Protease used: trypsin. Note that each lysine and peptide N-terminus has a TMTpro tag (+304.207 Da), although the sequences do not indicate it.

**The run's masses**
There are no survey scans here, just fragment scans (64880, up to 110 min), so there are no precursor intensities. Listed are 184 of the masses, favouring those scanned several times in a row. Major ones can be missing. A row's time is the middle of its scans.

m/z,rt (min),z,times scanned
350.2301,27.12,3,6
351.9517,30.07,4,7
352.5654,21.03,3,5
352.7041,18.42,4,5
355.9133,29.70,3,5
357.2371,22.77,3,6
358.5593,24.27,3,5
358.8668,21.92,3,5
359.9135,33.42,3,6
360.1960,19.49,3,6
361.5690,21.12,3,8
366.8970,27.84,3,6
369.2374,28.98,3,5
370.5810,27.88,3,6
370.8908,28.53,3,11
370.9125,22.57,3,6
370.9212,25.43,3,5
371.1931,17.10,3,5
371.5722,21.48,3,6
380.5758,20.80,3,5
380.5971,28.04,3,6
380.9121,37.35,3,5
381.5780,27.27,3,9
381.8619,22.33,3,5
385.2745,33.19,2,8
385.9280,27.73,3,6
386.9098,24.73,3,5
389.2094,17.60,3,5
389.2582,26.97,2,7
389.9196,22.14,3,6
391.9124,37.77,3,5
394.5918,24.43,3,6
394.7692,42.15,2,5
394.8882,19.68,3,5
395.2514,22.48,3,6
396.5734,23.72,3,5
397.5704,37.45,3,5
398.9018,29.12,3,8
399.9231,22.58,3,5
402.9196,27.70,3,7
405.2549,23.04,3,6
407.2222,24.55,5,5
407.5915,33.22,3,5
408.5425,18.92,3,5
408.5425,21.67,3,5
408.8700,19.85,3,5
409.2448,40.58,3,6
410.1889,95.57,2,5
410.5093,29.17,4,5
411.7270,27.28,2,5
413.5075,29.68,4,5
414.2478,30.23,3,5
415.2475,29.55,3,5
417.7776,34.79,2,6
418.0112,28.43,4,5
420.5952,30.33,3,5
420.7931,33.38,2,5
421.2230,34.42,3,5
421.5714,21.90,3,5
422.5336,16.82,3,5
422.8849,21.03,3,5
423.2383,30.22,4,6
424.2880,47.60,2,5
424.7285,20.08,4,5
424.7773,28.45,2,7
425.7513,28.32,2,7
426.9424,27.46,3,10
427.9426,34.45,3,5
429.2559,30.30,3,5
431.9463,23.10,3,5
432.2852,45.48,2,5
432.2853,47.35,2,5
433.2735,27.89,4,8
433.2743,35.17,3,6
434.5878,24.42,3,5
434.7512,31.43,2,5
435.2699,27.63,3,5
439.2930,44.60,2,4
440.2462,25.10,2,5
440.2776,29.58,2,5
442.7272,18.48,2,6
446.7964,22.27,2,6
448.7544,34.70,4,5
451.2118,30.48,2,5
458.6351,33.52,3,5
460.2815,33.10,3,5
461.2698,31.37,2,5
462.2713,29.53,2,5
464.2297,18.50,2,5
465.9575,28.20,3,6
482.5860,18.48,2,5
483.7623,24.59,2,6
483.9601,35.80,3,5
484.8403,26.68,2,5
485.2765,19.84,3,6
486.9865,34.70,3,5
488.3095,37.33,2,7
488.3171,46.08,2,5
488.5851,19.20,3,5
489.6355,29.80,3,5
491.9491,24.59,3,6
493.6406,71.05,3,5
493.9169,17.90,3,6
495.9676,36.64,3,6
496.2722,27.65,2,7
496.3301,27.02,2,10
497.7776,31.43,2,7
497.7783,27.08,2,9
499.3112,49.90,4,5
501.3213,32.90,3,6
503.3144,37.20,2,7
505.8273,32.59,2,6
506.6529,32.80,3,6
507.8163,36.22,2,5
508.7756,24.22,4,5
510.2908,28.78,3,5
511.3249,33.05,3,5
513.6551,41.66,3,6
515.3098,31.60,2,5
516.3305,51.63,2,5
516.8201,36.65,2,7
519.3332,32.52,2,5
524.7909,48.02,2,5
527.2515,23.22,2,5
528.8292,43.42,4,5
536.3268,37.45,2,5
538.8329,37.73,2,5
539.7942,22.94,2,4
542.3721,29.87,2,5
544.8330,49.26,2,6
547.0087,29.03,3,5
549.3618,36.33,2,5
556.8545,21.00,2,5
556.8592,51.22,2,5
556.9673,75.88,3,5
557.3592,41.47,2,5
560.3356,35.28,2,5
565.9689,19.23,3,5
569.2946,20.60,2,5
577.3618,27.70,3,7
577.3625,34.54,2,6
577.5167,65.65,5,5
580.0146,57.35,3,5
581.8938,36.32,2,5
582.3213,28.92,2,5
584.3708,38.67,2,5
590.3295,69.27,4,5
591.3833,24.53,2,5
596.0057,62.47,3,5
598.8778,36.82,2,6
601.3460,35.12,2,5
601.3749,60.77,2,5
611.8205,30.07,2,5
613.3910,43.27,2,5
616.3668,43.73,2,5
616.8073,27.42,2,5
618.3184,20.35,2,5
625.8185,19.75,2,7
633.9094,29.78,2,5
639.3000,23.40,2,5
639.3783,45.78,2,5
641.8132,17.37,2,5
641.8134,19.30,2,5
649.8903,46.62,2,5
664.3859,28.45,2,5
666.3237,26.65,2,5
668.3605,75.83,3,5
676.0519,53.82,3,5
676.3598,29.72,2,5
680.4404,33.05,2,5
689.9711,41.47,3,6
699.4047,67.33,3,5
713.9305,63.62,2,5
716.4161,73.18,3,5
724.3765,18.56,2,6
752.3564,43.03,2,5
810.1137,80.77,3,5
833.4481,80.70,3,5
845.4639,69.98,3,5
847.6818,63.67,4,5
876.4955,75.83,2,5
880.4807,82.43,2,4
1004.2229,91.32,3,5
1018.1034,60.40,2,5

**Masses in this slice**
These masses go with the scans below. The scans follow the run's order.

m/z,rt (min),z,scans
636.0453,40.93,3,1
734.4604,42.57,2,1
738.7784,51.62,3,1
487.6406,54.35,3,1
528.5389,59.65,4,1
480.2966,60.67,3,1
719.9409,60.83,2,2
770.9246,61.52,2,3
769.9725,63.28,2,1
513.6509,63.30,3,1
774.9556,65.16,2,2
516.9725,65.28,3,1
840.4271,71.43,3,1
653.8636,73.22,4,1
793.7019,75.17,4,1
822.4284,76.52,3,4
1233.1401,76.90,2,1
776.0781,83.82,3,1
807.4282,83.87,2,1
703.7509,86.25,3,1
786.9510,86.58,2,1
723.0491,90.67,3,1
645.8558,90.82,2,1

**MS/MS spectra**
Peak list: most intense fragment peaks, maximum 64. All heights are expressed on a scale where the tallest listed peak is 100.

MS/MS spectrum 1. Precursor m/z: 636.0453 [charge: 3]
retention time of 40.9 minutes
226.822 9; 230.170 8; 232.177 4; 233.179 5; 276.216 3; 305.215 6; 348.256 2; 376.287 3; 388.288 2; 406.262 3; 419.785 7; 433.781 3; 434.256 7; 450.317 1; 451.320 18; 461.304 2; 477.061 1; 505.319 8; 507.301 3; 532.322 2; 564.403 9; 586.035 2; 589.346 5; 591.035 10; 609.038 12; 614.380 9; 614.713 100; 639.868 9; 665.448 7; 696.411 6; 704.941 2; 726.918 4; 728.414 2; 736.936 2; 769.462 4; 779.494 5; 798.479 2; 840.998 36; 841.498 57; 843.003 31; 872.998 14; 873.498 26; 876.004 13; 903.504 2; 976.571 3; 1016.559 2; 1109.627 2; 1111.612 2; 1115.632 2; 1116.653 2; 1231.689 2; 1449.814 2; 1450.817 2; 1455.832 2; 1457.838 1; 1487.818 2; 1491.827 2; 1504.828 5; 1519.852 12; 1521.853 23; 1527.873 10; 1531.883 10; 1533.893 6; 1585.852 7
Peak annotations: 305.215 whole tag | 406.262 a1 | 433.781 b2²⁺ | 434.256 b1 | 451.320 y1 | 507.301 b3²⁺ | 564.403 y2 | 614.713 precursor-CH4SO³⁺ | 665.448 y3 | 704.941 y7-CH4SO²⁺ | 728.414 b7²⁺ | 736.936 y7²⁺ | 779.494 y4 | 976.571 y6-CH4SO | 1109.627 b4-H2O | 1455.832 b7
Peptide candidates:
1. EKM[+15.9949]NNTLK	fairly confident

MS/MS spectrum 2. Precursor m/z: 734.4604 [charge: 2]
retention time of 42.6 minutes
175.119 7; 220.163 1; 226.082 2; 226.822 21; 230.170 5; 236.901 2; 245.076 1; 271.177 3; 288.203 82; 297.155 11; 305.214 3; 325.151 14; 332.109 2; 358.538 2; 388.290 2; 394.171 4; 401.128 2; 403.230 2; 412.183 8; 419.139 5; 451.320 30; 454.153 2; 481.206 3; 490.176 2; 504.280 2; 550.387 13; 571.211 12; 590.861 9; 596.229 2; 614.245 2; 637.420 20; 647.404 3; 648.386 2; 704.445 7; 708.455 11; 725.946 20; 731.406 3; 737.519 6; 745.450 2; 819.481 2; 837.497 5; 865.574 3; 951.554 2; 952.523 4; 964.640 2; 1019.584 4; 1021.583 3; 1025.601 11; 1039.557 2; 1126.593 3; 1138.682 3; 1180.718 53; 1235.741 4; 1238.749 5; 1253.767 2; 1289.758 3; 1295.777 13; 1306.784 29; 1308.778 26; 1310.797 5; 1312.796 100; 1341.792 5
Peak annotations: 175.119 y1 | 271.177 y2-NH3 | 288.203 y2 | 305.214 whole tag | 403.230 y3 | 504.280 y4 | 590.861 b5²⁺ | 647.404 b6²⁺ | 725.946 precursor-NH3²⁺ | 731.406 y6 | 737.519 b1 | 865.574 b2 | 964.640 b3 | 1180.718 b5
Peptide candidates:
1. KQVTDLR	fairly confident

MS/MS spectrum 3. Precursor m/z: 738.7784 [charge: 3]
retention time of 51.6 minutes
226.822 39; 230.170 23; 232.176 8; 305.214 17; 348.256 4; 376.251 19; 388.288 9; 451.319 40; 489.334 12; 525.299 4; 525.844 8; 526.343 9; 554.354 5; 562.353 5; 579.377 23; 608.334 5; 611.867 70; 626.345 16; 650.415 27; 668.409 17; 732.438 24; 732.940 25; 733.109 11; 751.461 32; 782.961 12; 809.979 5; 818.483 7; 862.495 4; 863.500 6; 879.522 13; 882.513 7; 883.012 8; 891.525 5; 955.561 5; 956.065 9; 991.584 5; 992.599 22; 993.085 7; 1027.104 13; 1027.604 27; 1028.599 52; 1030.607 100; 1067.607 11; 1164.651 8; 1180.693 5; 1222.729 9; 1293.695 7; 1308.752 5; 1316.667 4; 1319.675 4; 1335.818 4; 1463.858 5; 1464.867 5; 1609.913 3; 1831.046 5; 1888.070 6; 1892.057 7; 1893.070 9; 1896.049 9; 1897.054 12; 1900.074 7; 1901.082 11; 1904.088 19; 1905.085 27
Peak annotations: 305.214 whole tag | 348.256 a1 | 376.251 b1 | 451.319 y1 | 489.334 b2 | 525.844 b4²⁺ | 526.343 b4²⁺ M+1 | 554.354 b5²⁺ | 562.353 y2-NH3 | 579.377 y2 | 611.867 b6²⁺ | 650.415 y3 | 668.409 b7²⁺ | 732.438 b8²⁺ | 732.940 b8²⁺ M+1 | 733.109 precursor-NH3³⁺ | 751.461 y4 | 782.961 b9²⁺ | 818.483 b10²⁺ | 862.495 y5-NH3 | 863.500 y10²⁺ | 879.522 y5 | 882.513 b11²⁺ | 883.012 b11²⁺ M+1 | 992.599 y6 | 1164.651 y8 | 1222.729 b6 | 1293.695 y9 | 1335.818 b7 | 1463.858 b8 | 1464.867 b8 M+1
Peptide candidates:
1. ALKEGDIQTAQK	confident

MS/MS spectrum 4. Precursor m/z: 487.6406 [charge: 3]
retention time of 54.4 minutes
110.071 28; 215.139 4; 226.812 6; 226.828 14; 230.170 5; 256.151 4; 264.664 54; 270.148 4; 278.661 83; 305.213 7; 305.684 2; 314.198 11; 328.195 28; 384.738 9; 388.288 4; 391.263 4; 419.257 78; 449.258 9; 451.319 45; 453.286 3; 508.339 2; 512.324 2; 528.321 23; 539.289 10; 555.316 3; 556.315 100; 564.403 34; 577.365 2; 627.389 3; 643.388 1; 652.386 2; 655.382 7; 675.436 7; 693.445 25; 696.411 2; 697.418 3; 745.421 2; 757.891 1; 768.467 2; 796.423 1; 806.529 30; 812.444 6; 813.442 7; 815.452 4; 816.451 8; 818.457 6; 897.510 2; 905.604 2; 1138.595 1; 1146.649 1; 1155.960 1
Peak annotations: 110.071 immonium H | 270.148 b2-NH3²⁺ | 278.661 b2²⁺ | 305.213 whole tag | 328.195 b3²⁺ | 384.738 b4²⁺ | 391.263 a1 | 419.257 b1 | 449.258 b5²⁺ | 451.319 y1 | 528.321 a2 | 539.289 b2-NH3 | 556.315 b2 | 564.403 y2 | 627.389 a3 | 655.382 b3 | 675.436 y3-H2O | 693.445 y3 | 768.467 b4 | 806.529 y4 | 897.510 b5 | 905.604 y5
Peptide candidates:
1. NHVLELK	confident

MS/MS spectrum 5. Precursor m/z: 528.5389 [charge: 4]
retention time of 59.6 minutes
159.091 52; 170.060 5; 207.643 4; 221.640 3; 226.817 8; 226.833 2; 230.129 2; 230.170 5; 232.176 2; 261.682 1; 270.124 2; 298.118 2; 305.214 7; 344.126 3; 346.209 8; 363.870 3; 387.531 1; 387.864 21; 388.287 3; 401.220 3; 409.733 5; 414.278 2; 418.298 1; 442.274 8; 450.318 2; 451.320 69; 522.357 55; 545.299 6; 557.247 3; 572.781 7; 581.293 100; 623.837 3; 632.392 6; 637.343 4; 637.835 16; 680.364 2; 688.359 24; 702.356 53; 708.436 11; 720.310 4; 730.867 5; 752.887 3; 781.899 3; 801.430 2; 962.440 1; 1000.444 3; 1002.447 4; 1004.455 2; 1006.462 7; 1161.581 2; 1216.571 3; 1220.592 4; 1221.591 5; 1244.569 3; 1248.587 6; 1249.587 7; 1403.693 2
Peak annotations: 159.091 immonium W | 221.640 b1²⁺ | 261.682 y2²⁺ | 305.214 whole tag | 344.126 internal PMD | 346.209 y3-NH3²⁺ | 387.864 b7³⁺ | 401.220 b4-NH3²⁺ | 409.733 b4²⁺ | 414.278 a1 | 442.274 b1 | 451.320 y1 | 522.357 y2 | 572.781 b7-NH3²⁺ | 581.293 b7²⁺ | 637.835 b8²⁺ | 702.356 b9²⁺ | 708.436 y3 | 801.430 b4-NH3 | 1161.581 b7 | 1403.693 b9
Peptide candidates:
1. HYGRPMDIEWAK	confident

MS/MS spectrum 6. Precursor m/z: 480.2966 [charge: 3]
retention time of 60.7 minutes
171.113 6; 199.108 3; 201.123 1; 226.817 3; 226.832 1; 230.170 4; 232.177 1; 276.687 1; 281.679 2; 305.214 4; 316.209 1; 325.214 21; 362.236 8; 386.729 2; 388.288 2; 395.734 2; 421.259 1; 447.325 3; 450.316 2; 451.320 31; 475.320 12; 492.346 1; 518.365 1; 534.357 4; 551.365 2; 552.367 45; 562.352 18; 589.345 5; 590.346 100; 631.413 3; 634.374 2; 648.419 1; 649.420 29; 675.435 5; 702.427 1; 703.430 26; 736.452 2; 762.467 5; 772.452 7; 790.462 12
Peak annotations: 171.113 internal PT-CO | 199.108 internal PT | 201.123 internal LS | 276.687 y2²⁺ | 305.214 whole tag | 316.209 y3-H2O²⁺ | 325.214 y3²⁺ | 362.236 b1 | 447.325 a2 | 451.320 y1 | 475.320 b2 | 534.357 y2-H2O | 552.367 y2 | 562.352 a3 | 590.346 b3 | 631.413 y3-H2O | 649.420 y3 | 675.435 a4 | 703.430 b4 | 736.452 y4 | 762.467 a5 | 772.452 b5-H2O | 790.462 b5
Peptide candidates:
1. GLDLSPTK	confident

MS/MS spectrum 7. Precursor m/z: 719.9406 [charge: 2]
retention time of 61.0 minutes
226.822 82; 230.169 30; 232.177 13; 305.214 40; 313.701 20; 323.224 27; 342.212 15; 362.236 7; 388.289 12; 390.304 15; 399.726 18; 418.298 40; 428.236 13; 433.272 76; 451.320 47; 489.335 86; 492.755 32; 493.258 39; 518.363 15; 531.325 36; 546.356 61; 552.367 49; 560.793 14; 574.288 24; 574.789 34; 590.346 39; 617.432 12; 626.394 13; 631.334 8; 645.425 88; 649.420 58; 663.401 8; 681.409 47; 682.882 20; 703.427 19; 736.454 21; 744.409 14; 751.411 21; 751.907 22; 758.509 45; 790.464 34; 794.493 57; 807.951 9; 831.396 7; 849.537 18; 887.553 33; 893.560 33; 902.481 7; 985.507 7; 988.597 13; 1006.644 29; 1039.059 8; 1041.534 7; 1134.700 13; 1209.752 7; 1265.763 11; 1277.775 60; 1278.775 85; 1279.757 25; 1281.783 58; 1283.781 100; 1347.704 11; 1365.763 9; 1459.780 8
Same neutral mass as scan 6, in a different charge state and at about the same time. The peaks in common include scan 6's b1, b3, b4, b5, y1, y2, y3 and y4.
Peak annotations: 305.214 whole tag | 362.236 b1 | 451.320 y1 | 552.367 y2 | 590.346 b3 | 649.420 y3 | 703.427 b4 | 736.454 y4 | 790.464 b5 | 849.537 y5
Peptide candidates:
1. GLDLSPTK	confident
Probably mixed in: QLVIETK (2+, m/z 719.96): 546.356 b2 | 645.425 b3 | 681.409 y3 | 758.509 b4 | 794.493 y4 | 887.553 b5 | 893.560 y5 | 988.597 b6 | 1006.644 y6

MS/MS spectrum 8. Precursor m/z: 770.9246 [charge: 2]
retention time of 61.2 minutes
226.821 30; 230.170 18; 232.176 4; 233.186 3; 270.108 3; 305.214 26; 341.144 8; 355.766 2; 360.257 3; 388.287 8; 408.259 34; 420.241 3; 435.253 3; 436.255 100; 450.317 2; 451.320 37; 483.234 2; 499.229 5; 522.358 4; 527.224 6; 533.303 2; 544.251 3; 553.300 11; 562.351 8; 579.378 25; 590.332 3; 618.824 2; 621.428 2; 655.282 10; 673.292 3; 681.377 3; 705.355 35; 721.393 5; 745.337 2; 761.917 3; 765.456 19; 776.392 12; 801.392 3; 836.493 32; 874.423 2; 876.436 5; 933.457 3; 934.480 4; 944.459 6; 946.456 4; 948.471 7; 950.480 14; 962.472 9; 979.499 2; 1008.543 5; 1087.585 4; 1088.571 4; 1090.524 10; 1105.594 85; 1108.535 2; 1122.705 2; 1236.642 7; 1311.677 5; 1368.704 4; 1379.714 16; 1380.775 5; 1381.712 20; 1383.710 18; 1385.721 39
Peak annotations: 270.108 internal PGD | 305.214 whole tag | 341.144 internal PGDA | 408.259 a1 | 436.255 b1 | 451.320 y1 | 527.224 internal PGDAW | 533.303 b2 | 553.300 y7²⁺ | 562.351 y2-NH3 | 579.378 y2 | 590.332 b3 | 655.282 internal PGDAWQ | 705.355 b4 | 761.917 precursor-H2O²⁺ | 765.456 y3 | 776.392 b5 | 836.493 y4 | 934.480 a6 | 944.459 b6-H2O | 962.472 b6 | 1008.543 y6 | 1087.585 y7-H2O | 1088.571 y7-NH3 | 1090.524 b7 | 1105.594 y7
Peptide candidates:
1. MPGDAWQK	confident

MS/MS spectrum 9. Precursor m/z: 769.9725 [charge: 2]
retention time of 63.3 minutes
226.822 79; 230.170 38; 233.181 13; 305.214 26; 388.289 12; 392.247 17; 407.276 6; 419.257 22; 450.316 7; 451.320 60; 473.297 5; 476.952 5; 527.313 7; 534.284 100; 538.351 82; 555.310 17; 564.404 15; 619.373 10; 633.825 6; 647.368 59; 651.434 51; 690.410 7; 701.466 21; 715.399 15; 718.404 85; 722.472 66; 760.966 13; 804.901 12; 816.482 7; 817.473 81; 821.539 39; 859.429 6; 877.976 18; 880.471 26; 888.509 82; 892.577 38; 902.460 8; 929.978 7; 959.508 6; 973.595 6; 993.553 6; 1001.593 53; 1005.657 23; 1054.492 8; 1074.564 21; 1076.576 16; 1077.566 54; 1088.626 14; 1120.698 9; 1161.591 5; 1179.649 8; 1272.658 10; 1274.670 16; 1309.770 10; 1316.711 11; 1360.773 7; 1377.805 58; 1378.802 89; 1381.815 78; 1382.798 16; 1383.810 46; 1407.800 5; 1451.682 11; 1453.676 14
Peak annotations: 305.214 whole tag | 419.257 b1 | 451.320 y1 | 534.284 b2 | 538.351 y2 | 619.373 a3 | 647.368 b3 | 651.434 y3 | 690.410 a4 | 718.404 b4 | 722.472 y4 | 760.966 precursor-H2O²⁺ | 817.473 b5 | 821.539 y5 | 888.509 b6 | 892.577 y6 | 973.595 a7 | 1001.593 b7 | 1005.657 y7 | 1088.626 b8 | 1120.698 y8
Peptide candidates:
1. NDIAVAISK	confident

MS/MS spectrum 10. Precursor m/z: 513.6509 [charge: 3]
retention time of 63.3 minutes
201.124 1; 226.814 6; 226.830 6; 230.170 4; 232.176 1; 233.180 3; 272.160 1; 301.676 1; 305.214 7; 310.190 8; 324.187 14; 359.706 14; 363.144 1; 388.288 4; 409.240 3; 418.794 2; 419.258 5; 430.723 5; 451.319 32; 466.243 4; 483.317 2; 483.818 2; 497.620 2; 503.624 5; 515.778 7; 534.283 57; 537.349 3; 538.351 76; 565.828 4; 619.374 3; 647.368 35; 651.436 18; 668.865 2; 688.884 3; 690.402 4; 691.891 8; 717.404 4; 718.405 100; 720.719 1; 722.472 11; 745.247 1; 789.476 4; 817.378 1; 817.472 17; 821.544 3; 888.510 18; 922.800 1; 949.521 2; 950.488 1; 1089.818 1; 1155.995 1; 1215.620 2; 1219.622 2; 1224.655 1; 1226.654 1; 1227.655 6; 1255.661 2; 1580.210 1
Same neutral mass as scan 9, in a different charge state and at about the same time. Shared peaks include scan 9's b4, b5, b6, y1, y2, y3, y4 and y5.
Peak annotations: 201.124 internal IS | 272.160 internal AIS | 305.214 whole tag | 419.258 b1 | 451.319 y1 | 534.283 b2 | 538.351 y2 | 619.374 a3 | 647.368 b3 | 651.436 y3 | 718.405 b4 | 722.472 y4 | 789.476 a5 | 817.472 b5 | 821.544 y5 | 888.510 b6
Peptide candidates:
1. NDIAVAISK	confident

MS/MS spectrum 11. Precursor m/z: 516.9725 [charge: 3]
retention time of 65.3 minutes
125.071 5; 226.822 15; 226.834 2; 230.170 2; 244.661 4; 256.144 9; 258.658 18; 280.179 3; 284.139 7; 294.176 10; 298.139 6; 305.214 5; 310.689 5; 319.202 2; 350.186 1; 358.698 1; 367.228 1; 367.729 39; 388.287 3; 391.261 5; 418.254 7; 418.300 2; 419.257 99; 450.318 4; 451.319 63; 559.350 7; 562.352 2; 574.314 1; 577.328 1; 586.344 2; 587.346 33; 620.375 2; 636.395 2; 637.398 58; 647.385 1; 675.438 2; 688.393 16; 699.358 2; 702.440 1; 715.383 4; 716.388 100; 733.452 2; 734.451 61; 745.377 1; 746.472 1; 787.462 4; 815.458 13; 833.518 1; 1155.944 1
Peak annotations: 256.144 internal PW-CO | 284.139 internal PW | 298.139 internal PAE | 305.214 whole tag | 310.689 y2-NH3²⁺ | 319.202 y2²⁺ | 367.729 y3²⁺ | 391.261 a1 | 419.257 b1 | 451.319 y1 | 559.350 a3 | 587.346 b3 | 620.375 y2-NH3 | 637.398 y2 | 688.393 a4 | 699.358 b4-NH3 | 716.388 b4 | 734.451 y3 | 787.462 a5 | 815.458 b5 | 833.518 y4
Peptide candidates:
1. NPAEVPWK	confident

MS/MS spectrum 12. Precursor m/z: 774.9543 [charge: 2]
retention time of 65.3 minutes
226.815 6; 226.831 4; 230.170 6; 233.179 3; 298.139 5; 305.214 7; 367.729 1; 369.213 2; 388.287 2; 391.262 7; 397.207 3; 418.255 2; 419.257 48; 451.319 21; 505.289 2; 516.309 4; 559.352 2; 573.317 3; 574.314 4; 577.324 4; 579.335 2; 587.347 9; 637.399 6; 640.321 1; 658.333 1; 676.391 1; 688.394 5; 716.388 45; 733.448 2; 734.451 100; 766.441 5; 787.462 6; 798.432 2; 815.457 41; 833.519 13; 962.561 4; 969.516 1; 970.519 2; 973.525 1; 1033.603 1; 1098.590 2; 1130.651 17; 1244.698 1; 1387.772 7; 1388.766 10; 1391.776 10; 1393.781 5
Same neutral mass as scan 11, at another charge and at about the same time. Recurring here: that scan's b1, b3, b4, b5, y1, y2, y3 and y4.
Peak annotations: 298.139 internal PAE | 305.214 whole tag | 391.262 a1 | 397.207 internal PAEV | 419.257 b1 | 451.319 y1 | 516.309 b2 | 559.352 a3 | 587.347 b3 | 637.399 y2 | 688.394 a4 | 716.388 b4 | 734.451 y3 | 766.441 precursor-NH3²⁺ | 787.462 a5 | 798.432 b5-NH3 | 815.457 b5 | 833.519 y4 | 962.561 y5 | 1033.603 y6 | 1098.590 b7 | 1130.651 y7
Peptide candidates:
1. NPAEVPWK	confident

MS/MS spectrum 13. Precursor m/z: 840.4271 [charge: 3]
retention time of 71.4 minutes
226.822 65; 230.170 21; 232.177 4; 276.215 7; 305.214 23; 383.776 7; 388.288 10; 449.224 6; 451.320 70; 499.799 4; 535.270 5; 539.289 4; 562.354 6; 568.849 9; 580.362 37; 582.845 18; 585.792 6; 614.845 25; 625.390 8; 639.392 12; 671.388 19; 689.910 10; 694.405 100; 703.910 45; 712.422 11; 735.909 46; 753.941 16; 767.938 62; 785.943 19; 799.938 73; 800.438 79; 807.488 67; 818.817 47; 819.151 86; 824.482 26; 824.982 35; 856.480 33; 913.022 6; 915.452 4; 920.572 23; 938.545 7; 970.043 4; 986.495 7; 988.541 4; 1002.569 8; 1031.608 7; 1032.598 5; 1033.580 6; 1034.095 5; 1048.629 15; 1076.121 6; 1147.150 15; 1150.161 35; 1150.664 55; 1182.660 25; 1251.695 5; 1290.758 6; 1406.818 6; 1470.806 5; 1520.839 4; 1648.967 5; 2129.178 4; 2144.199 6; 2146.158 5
Peak annotations: 305.214 whole tag | 451.320 y1 | 562.354 y2-H2O | 580.362 y2 | 694.405 y3 | 915.452 b6 | 986.495 b7 | 988.541 y5
Peptide candidates:
1. M[+15.9949]GYGVSATTGTANFFNEK	fairly confident
Probably mixed in: M[+15.9949]KNTELEQLINEK (3+, m/z 840.15): 807.488 y4 | 920.572 y5 | 1048.629 y6 | 1290.758 y8 | 1470.806 b7 | 1520.839 y10

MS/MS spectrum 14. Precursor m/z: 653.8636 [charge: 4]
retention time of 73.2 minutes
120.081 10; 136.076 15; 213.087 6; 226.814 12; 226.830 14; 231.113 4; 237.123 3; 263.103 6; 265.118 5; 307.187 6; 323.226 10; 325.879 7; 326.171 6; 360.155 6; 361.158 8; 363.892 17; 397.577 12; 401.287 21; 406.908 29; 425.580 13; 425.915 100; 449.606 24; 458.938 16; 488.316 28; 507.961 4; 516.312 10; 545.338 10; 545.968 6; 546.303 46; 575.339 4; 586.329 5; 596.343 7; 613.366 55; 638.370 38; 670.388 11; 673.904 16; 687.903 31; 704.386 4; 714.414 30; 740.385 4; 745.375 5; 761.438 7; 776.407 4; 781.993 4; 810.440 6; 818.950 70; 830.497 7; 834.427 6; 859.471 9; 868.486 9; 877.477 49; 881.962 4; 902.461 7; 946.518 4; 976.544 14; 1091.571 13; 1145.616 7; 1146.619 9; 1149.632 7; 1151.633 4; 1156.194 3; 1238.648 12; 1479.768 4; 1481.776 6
Peak annotations: 120.081 immonium F | 136.076 immonium Y | 213.087 internal PD | 237.123 internal YT-CO | 263.103 internal FD | 265.118 internal YT | 307.187 y5²⁺ | 325.879 b3³⁺ | 326.171 internal PDI | 363.892 b4³⁺ | 401.287 y3 | 406.908 b5³⁺ | 425.915 b6³⁺ | 458.938 b7³⁺ | 488.316 b3²⁺ | 507.961 b8³⁺ | 516.312 y4 | 545.338 b4²⁺ | 546.303 b9³⁺ | 596.343 y5-NH3 | 613.366 y5 | 638.370 b6²⁺ | 687.903 b7²⁺ | 714.414 y6 | 761.438 b8²⁺ | 810.440 b9-NH3²⁺ | 818.950 b9²⁺ | 859.471 y7-H2O | 868.486 b10²⁺ | 877.477 y7 | 976.544 y8 | 1091.571 y9 | 1238.648 y10
Peptide candidates:
1. KTHNQ[+0.9840]GVFDVYTPDILR	fairly confident
2. KTHN[+0.9840]QGVFDVYTPDILR	doubtful

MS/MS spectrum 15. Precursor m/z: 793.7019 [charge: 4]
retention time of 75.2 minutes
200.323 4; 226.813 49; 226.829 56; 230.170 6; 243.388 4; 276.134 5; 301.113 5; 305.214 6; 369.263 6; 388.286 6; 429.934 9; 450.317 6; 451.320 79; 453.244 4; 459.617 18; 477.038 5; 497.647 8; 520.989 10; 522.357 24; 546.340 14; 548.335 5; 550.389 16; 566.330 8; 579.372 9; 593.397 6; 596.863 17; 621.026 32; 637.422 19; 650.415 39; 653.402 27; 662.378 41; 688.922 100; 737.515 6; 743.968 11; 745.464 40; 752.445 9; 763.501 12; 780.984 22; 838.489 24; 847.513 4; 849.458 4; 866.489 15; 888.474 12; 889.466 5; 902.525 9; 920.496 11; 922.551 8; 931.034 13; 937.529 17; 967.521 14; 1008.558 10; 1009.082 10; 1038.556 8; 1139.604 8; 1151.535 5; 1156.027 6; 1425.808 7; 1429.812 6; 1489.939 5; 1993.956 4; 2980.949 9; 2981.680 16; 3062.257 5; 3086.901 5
Peak annotations: 276.134 internal GFA | 301.113 internal DQG | 305.214 whole tag | 369.263 b1²⁺ | 451.320 y1 | 546.340 b5²⁺ | 550.389 y2 | 596.863 b6²⁺ | 637.422 y3 | 653.402 b7²⁺ | 688.922 b8²⁺ | 737.515 b1 | 745.464 b9²⁺ | 752.445 y4 | 780.984 b10²⁺ | 838.489 b11²⁺ | 849.458 y5-NH3 | 866.489 y5 | 889.466 y15-H2O²⁺ | 902.525 b12²⁺ | 920.496 y6-NH3 | 931.034 b13²⁺ | 937.529 y6 | 1008.558 y7 | 1009.082 b15²⁺
Peptide candidates:
1. KPAADTLAIADQGVGFAANDSVK	confident

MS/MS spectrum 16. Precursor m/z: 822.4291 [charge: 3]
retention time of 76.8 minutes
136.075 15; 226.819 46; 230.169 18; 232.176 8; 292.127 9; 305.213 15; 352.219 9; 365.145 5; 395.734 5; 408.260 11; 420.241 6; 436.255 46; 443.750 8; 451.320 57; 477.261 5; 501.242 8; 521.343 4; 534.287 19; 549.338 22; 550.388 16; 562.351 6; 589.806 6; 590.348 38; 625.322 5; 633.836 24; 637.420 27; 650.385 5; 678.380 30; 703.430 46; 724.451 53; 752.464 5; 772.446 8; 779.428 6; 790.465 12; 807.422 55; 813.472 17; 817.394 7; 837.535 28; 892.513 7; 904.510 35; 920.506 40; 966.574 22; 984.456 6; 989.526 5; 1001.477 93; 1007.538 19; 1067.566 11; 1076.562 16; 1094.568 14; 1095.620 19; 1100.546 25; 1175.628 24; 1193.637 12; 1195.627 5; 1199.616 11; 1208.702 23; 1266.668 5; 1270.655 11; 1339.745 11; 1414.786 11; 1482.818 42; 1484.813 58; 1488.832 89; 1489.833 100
Peak annotations: 136.075 immonium Y | 305.213 whole tag | 365.145 internal SNY | 420.241 b1 | 477.261 b2 | 501.242 y9²⁺ | 562.351 a3 | 590.348 b3 | 703.430 b4 | 772.446 b5-H2O | 790.465 b5 | 817.394 y7 | 904.510 b6 | 984.456 y9-NH3 | 1001.477 y9 | 1067.566 b7 | 1100.546 y10 | 1195.627 b8 | 1199.616 y11 | 1266.668 b9 | 1270.655 y12
Peptide candidates:
1. DGIISNYQAVVPSTWNSGPR	confident

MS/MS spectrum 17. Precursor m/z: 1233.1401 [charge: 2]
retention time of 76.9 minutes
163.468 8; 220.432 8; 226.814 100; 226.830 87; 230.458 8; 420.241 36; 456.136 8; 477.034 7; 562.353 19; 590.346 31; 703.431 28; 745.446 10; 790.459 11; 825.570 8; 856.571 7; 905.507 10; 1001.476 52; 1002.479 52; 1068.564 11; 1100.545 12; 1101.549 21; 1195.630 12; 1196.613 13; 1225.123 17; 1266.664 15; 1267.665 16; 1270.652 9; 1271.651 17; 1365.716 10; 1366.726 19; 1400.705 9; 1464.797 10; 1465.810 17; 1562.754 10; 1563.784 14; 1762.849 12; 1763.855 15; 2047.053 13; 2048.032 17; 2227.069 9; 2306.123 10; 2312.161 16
Same neutral mass as scan 16, at another charge and at about the same time. Recurring here: that scan's b3, b4, b5, b8, b9, y9, y10 and y12.
Peak annotations: 420.241 b1 | 562.353 a3 | 590.346 b3 | 703.431 b4 | 790.459 b5 | 1001.476 y9 | 1002.479 y9 M+1 | 1100.545 y10 | 1195.630 b8 | 1266.664 b9 | 1267.665 b9 M+1 | 1270.652 y12 | 1464.797 b11 | 1465.810 b11 M+1 | 1762.849 y16 | 1763.855 y16 M+1
Peptide candidates:
1. DGIISNYQAVVPSTWNSGPR	fairly confident

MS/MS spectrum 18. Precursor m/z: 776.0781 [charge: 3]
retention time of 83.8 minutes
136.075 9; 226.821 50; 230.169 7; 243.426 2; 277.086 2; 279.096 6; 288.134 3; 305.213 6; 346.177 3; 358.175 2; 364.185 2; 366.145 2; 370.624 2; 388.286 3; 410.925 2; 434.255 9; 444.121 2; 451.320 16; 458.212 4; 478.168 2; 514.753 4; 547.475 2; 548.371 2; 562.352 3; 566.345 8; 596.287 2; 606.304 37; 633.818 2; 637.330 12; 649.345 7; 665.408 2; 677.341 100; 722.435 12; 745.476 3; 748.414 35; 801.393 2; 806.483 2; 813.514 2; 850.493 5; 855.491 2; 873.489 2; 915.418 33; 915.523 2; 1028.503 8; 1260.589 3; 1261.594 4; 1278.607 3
Peak annotations: 136.075 immonium Y | 305.213 whole tag | 346.177 internal IYS-H2O | 364.185 internal IYS | 451.320 y1 | 566.345 y2 | 637.330 b4 | 665.408 y3 | 722.435 y4 | 850.493 y5 | 915.418 b6 | 1028.503 b7 | 1260.589 b9-H2O | 1261.594 b9-H2O M+1 | 1278.607 b9
Peptide candidates:
1. SGGMYDIYSVVQGVDK	confident

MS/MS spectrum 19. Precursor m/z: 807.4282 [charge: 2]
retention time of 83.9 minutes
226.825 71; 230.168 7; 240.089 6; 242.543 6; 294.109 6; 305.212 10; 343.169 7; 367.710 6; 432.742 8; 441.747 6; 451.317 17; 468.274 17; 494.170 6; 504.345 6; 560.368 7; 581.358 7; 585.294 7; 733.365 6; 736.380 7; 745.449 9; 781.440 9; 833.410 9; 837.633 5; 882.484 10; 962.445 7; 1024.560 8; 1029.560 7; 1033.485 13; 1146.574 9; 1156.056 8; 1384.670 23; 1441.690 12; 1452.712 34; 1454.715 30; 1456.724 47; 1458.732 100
Peak annotations: 305.212 whole tag | 343.169 y3 | 468.274 b1 | 581.358 b2 | 585.294 y5 | 781.440 b4 | 833.410 y7 | 882.484 b5 | 962.445 y8 | 1029.560 b6 | 1033.485 y9 | 1146.574 y10
Peptide candidates:
1. YIAETFLED[-18.0106]AR	leaning

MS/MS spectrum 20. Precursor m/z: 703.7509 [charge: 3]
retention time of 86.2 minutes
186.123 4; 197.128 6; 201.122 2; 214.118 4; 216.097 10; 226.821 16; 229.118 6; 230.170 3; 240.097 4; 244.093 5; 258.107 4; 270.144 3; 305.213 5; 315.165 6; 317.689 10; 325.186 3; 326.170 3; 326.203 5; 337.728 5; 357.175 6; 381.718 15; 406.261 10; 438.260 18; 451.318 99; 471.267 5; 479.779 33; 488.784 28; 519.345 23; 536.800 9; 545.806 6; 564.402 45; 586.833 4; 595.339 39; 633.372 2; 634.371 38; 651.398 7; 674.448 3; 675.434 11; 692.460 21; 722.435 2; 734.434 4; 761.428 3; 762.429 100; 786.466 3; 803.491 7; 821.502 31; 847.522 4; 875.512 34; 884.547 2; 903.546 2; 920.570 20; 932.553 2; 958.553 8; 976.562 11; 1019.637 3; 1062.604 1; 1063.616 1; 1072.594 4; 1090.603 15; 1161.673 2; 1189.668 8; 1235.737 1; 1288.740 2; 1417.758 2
Peak annotations: 186.123 internal NV-CO | 201.122 internal ID-CO | 214.118 internal NV | 216.097 internal TN | 229.118 internal ID | 240.097 internal EQ-H2O | 244.093 internal DQ | 258.107 internal EQ | 305.213 whole tag | 315.165 internal TNV | 357.175 internal IDQ | 406.261 b1 | 451.318 y1 | 519.345 b2 | 564.402 y2 | 634.371 b3 | 674.448 y3-H2O | 675.434 y3-NH3 | 692.460 y3 | 734.434 a4 | 762.429 b4 | 803.491 y4-H2O | 821.502 y4 | 847.522 a5 | 875.512 b5 | 903.546 y5-NH3 | 920.570 y5 | 958.553 b6-H2O | 976.562 b6 | 1019.637 y6 | 1062.604 a7 | 1063.616 a7 M+1 | 1072.594 b7-H2O | 1090.603 b7 | 1161.673 a8 | 1189.668 b8 | 1288.740 b9
Peptide candidates:
1. TIDQITNVVEQIK	confident

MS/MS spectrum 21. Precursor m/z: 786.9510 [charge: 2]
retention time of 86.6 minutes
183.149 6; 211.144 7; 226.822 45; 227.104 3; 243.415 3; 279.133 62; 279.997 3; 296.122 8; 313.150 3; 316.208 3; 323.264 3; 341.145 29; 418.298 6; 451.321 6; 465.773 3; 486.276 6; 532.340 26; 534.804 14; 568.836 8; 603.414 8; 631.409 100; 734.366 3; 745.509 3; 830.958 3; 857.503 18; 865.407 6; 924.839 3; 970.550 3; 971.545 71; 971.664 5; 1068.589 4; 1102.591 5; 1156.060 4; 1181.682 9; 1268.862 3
Peak annotations: 183.149 internal PI-CO | 211.144 internal PI | 227.104 internal PE | 279.133 y2 | 341.145 internal PEN | 418.298 b1 | 532.340 b2 | 603.414 a3 | 631.409 b3 | 857.503 b5 | 971.545 b6 | 1068.589 b7 | 1181.682 b8
Peptide candidates:
1. LNVPENPIIPY	confident

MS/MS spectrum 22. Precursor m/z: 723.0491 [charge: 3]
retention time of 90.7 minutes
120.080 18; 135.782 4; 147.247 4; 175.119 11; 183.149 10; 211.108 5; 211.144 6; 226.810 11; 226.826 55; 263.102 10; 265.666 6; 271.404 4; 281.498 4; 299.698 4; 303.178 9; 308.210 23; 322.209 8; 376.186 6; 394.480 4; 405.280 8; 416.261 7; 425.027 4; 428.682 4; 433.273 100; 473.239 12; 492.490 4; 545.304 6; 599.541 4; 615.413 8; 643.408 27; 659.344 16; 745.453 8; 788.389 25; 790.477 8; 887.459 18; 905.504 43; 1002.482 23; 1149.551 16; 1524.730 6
Peak annotations: 120.080 immonium F | 175.119 y1 | 183.149 internal PI-CO | 211.144 internal PI | 263.102 internal FD | 303.178 y2 | 376.186 internal IFD | 405.280 a1 | 416.261 y3 | 433.273 b1 | 473.239 internal PIFD | 545.304 y4 | 615.413 a3 | 643.408 b3 | 659.344 y5 | 788.389 y6 | 790.477 b4 | 887.459 y7 | 905.504 b5 | 1002.482 y8 | 1149.551 y9 | 1524.730 y12
Peptide candidates:
1. QPIFDLFDVENEIQR	confident

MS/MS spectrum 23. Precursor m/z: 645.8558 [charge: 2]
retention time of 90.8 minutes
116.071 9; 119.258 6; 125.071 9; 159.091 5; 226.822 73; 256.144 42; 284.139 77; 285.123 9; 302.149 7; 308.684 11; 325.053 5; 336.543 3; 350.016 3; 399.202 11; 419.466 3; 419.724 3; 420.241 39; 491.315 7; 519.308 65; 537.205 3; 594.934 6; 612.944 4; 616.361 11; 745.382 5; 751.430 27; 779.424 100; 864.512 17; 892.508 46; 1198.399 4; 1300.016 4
Peak annotations: 116.071 y1 | 159.091 immonium W | 284.139 y2-H2O | 302.149 y2 | 399.202 y3 | 420.241 b1 | 491.315 a2 | 519.308 b2 | 616.361 b3 | 751.430 a4 | 779.424 b4 | 864.512 a5 | 892.508 b5
Peptide candidates:
1. DVPYIPWP	confident

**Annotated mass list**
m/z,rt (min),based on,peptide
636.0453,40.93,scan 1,EKM[+15.9949]NNTLK
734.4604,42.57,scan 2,KQVTDLR
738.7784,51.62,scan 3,ALKEGDIQTAQK
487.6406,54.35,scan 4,NHVLELK
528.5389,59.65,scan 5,HYGRPMDIEWAK
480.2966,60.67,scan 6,GLDLSPTK
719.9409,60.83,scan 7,GLDLSPTK
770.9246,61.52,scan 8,MPGDAWQK
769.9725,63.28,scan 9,NDIAVAISK
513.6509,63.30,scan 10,NDIAVAISK
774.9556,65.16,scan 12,NPAEVPWK
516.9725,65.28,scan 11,NPAEVPWK
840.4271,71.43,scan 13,M[+15.9949]GYGVSATTGTANFFNEK
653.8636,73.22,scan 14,KTHNQ[+0.9840]GVFDVYTPDILR (site uncertain)
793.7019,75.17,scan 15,KPAADTLAIADQGVGFAANDSVK
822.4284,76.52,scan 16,DGIISNYQAVVPSTWNSGPR
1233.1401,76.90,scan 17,DGIISNYQAVVPSTWNSGPR
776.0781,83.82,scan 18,SGGMYDIYSVVQGVDK
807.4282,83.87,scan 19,YIAETFLED[-18.0106]AR (uncertain)
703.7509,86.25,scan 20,TIDQITNVVEQIK
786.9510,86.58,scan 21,LNVPENPIIPY
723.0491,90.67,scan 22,QPIFDLFDVENEIQR
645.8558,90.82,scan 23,DVPYIPWP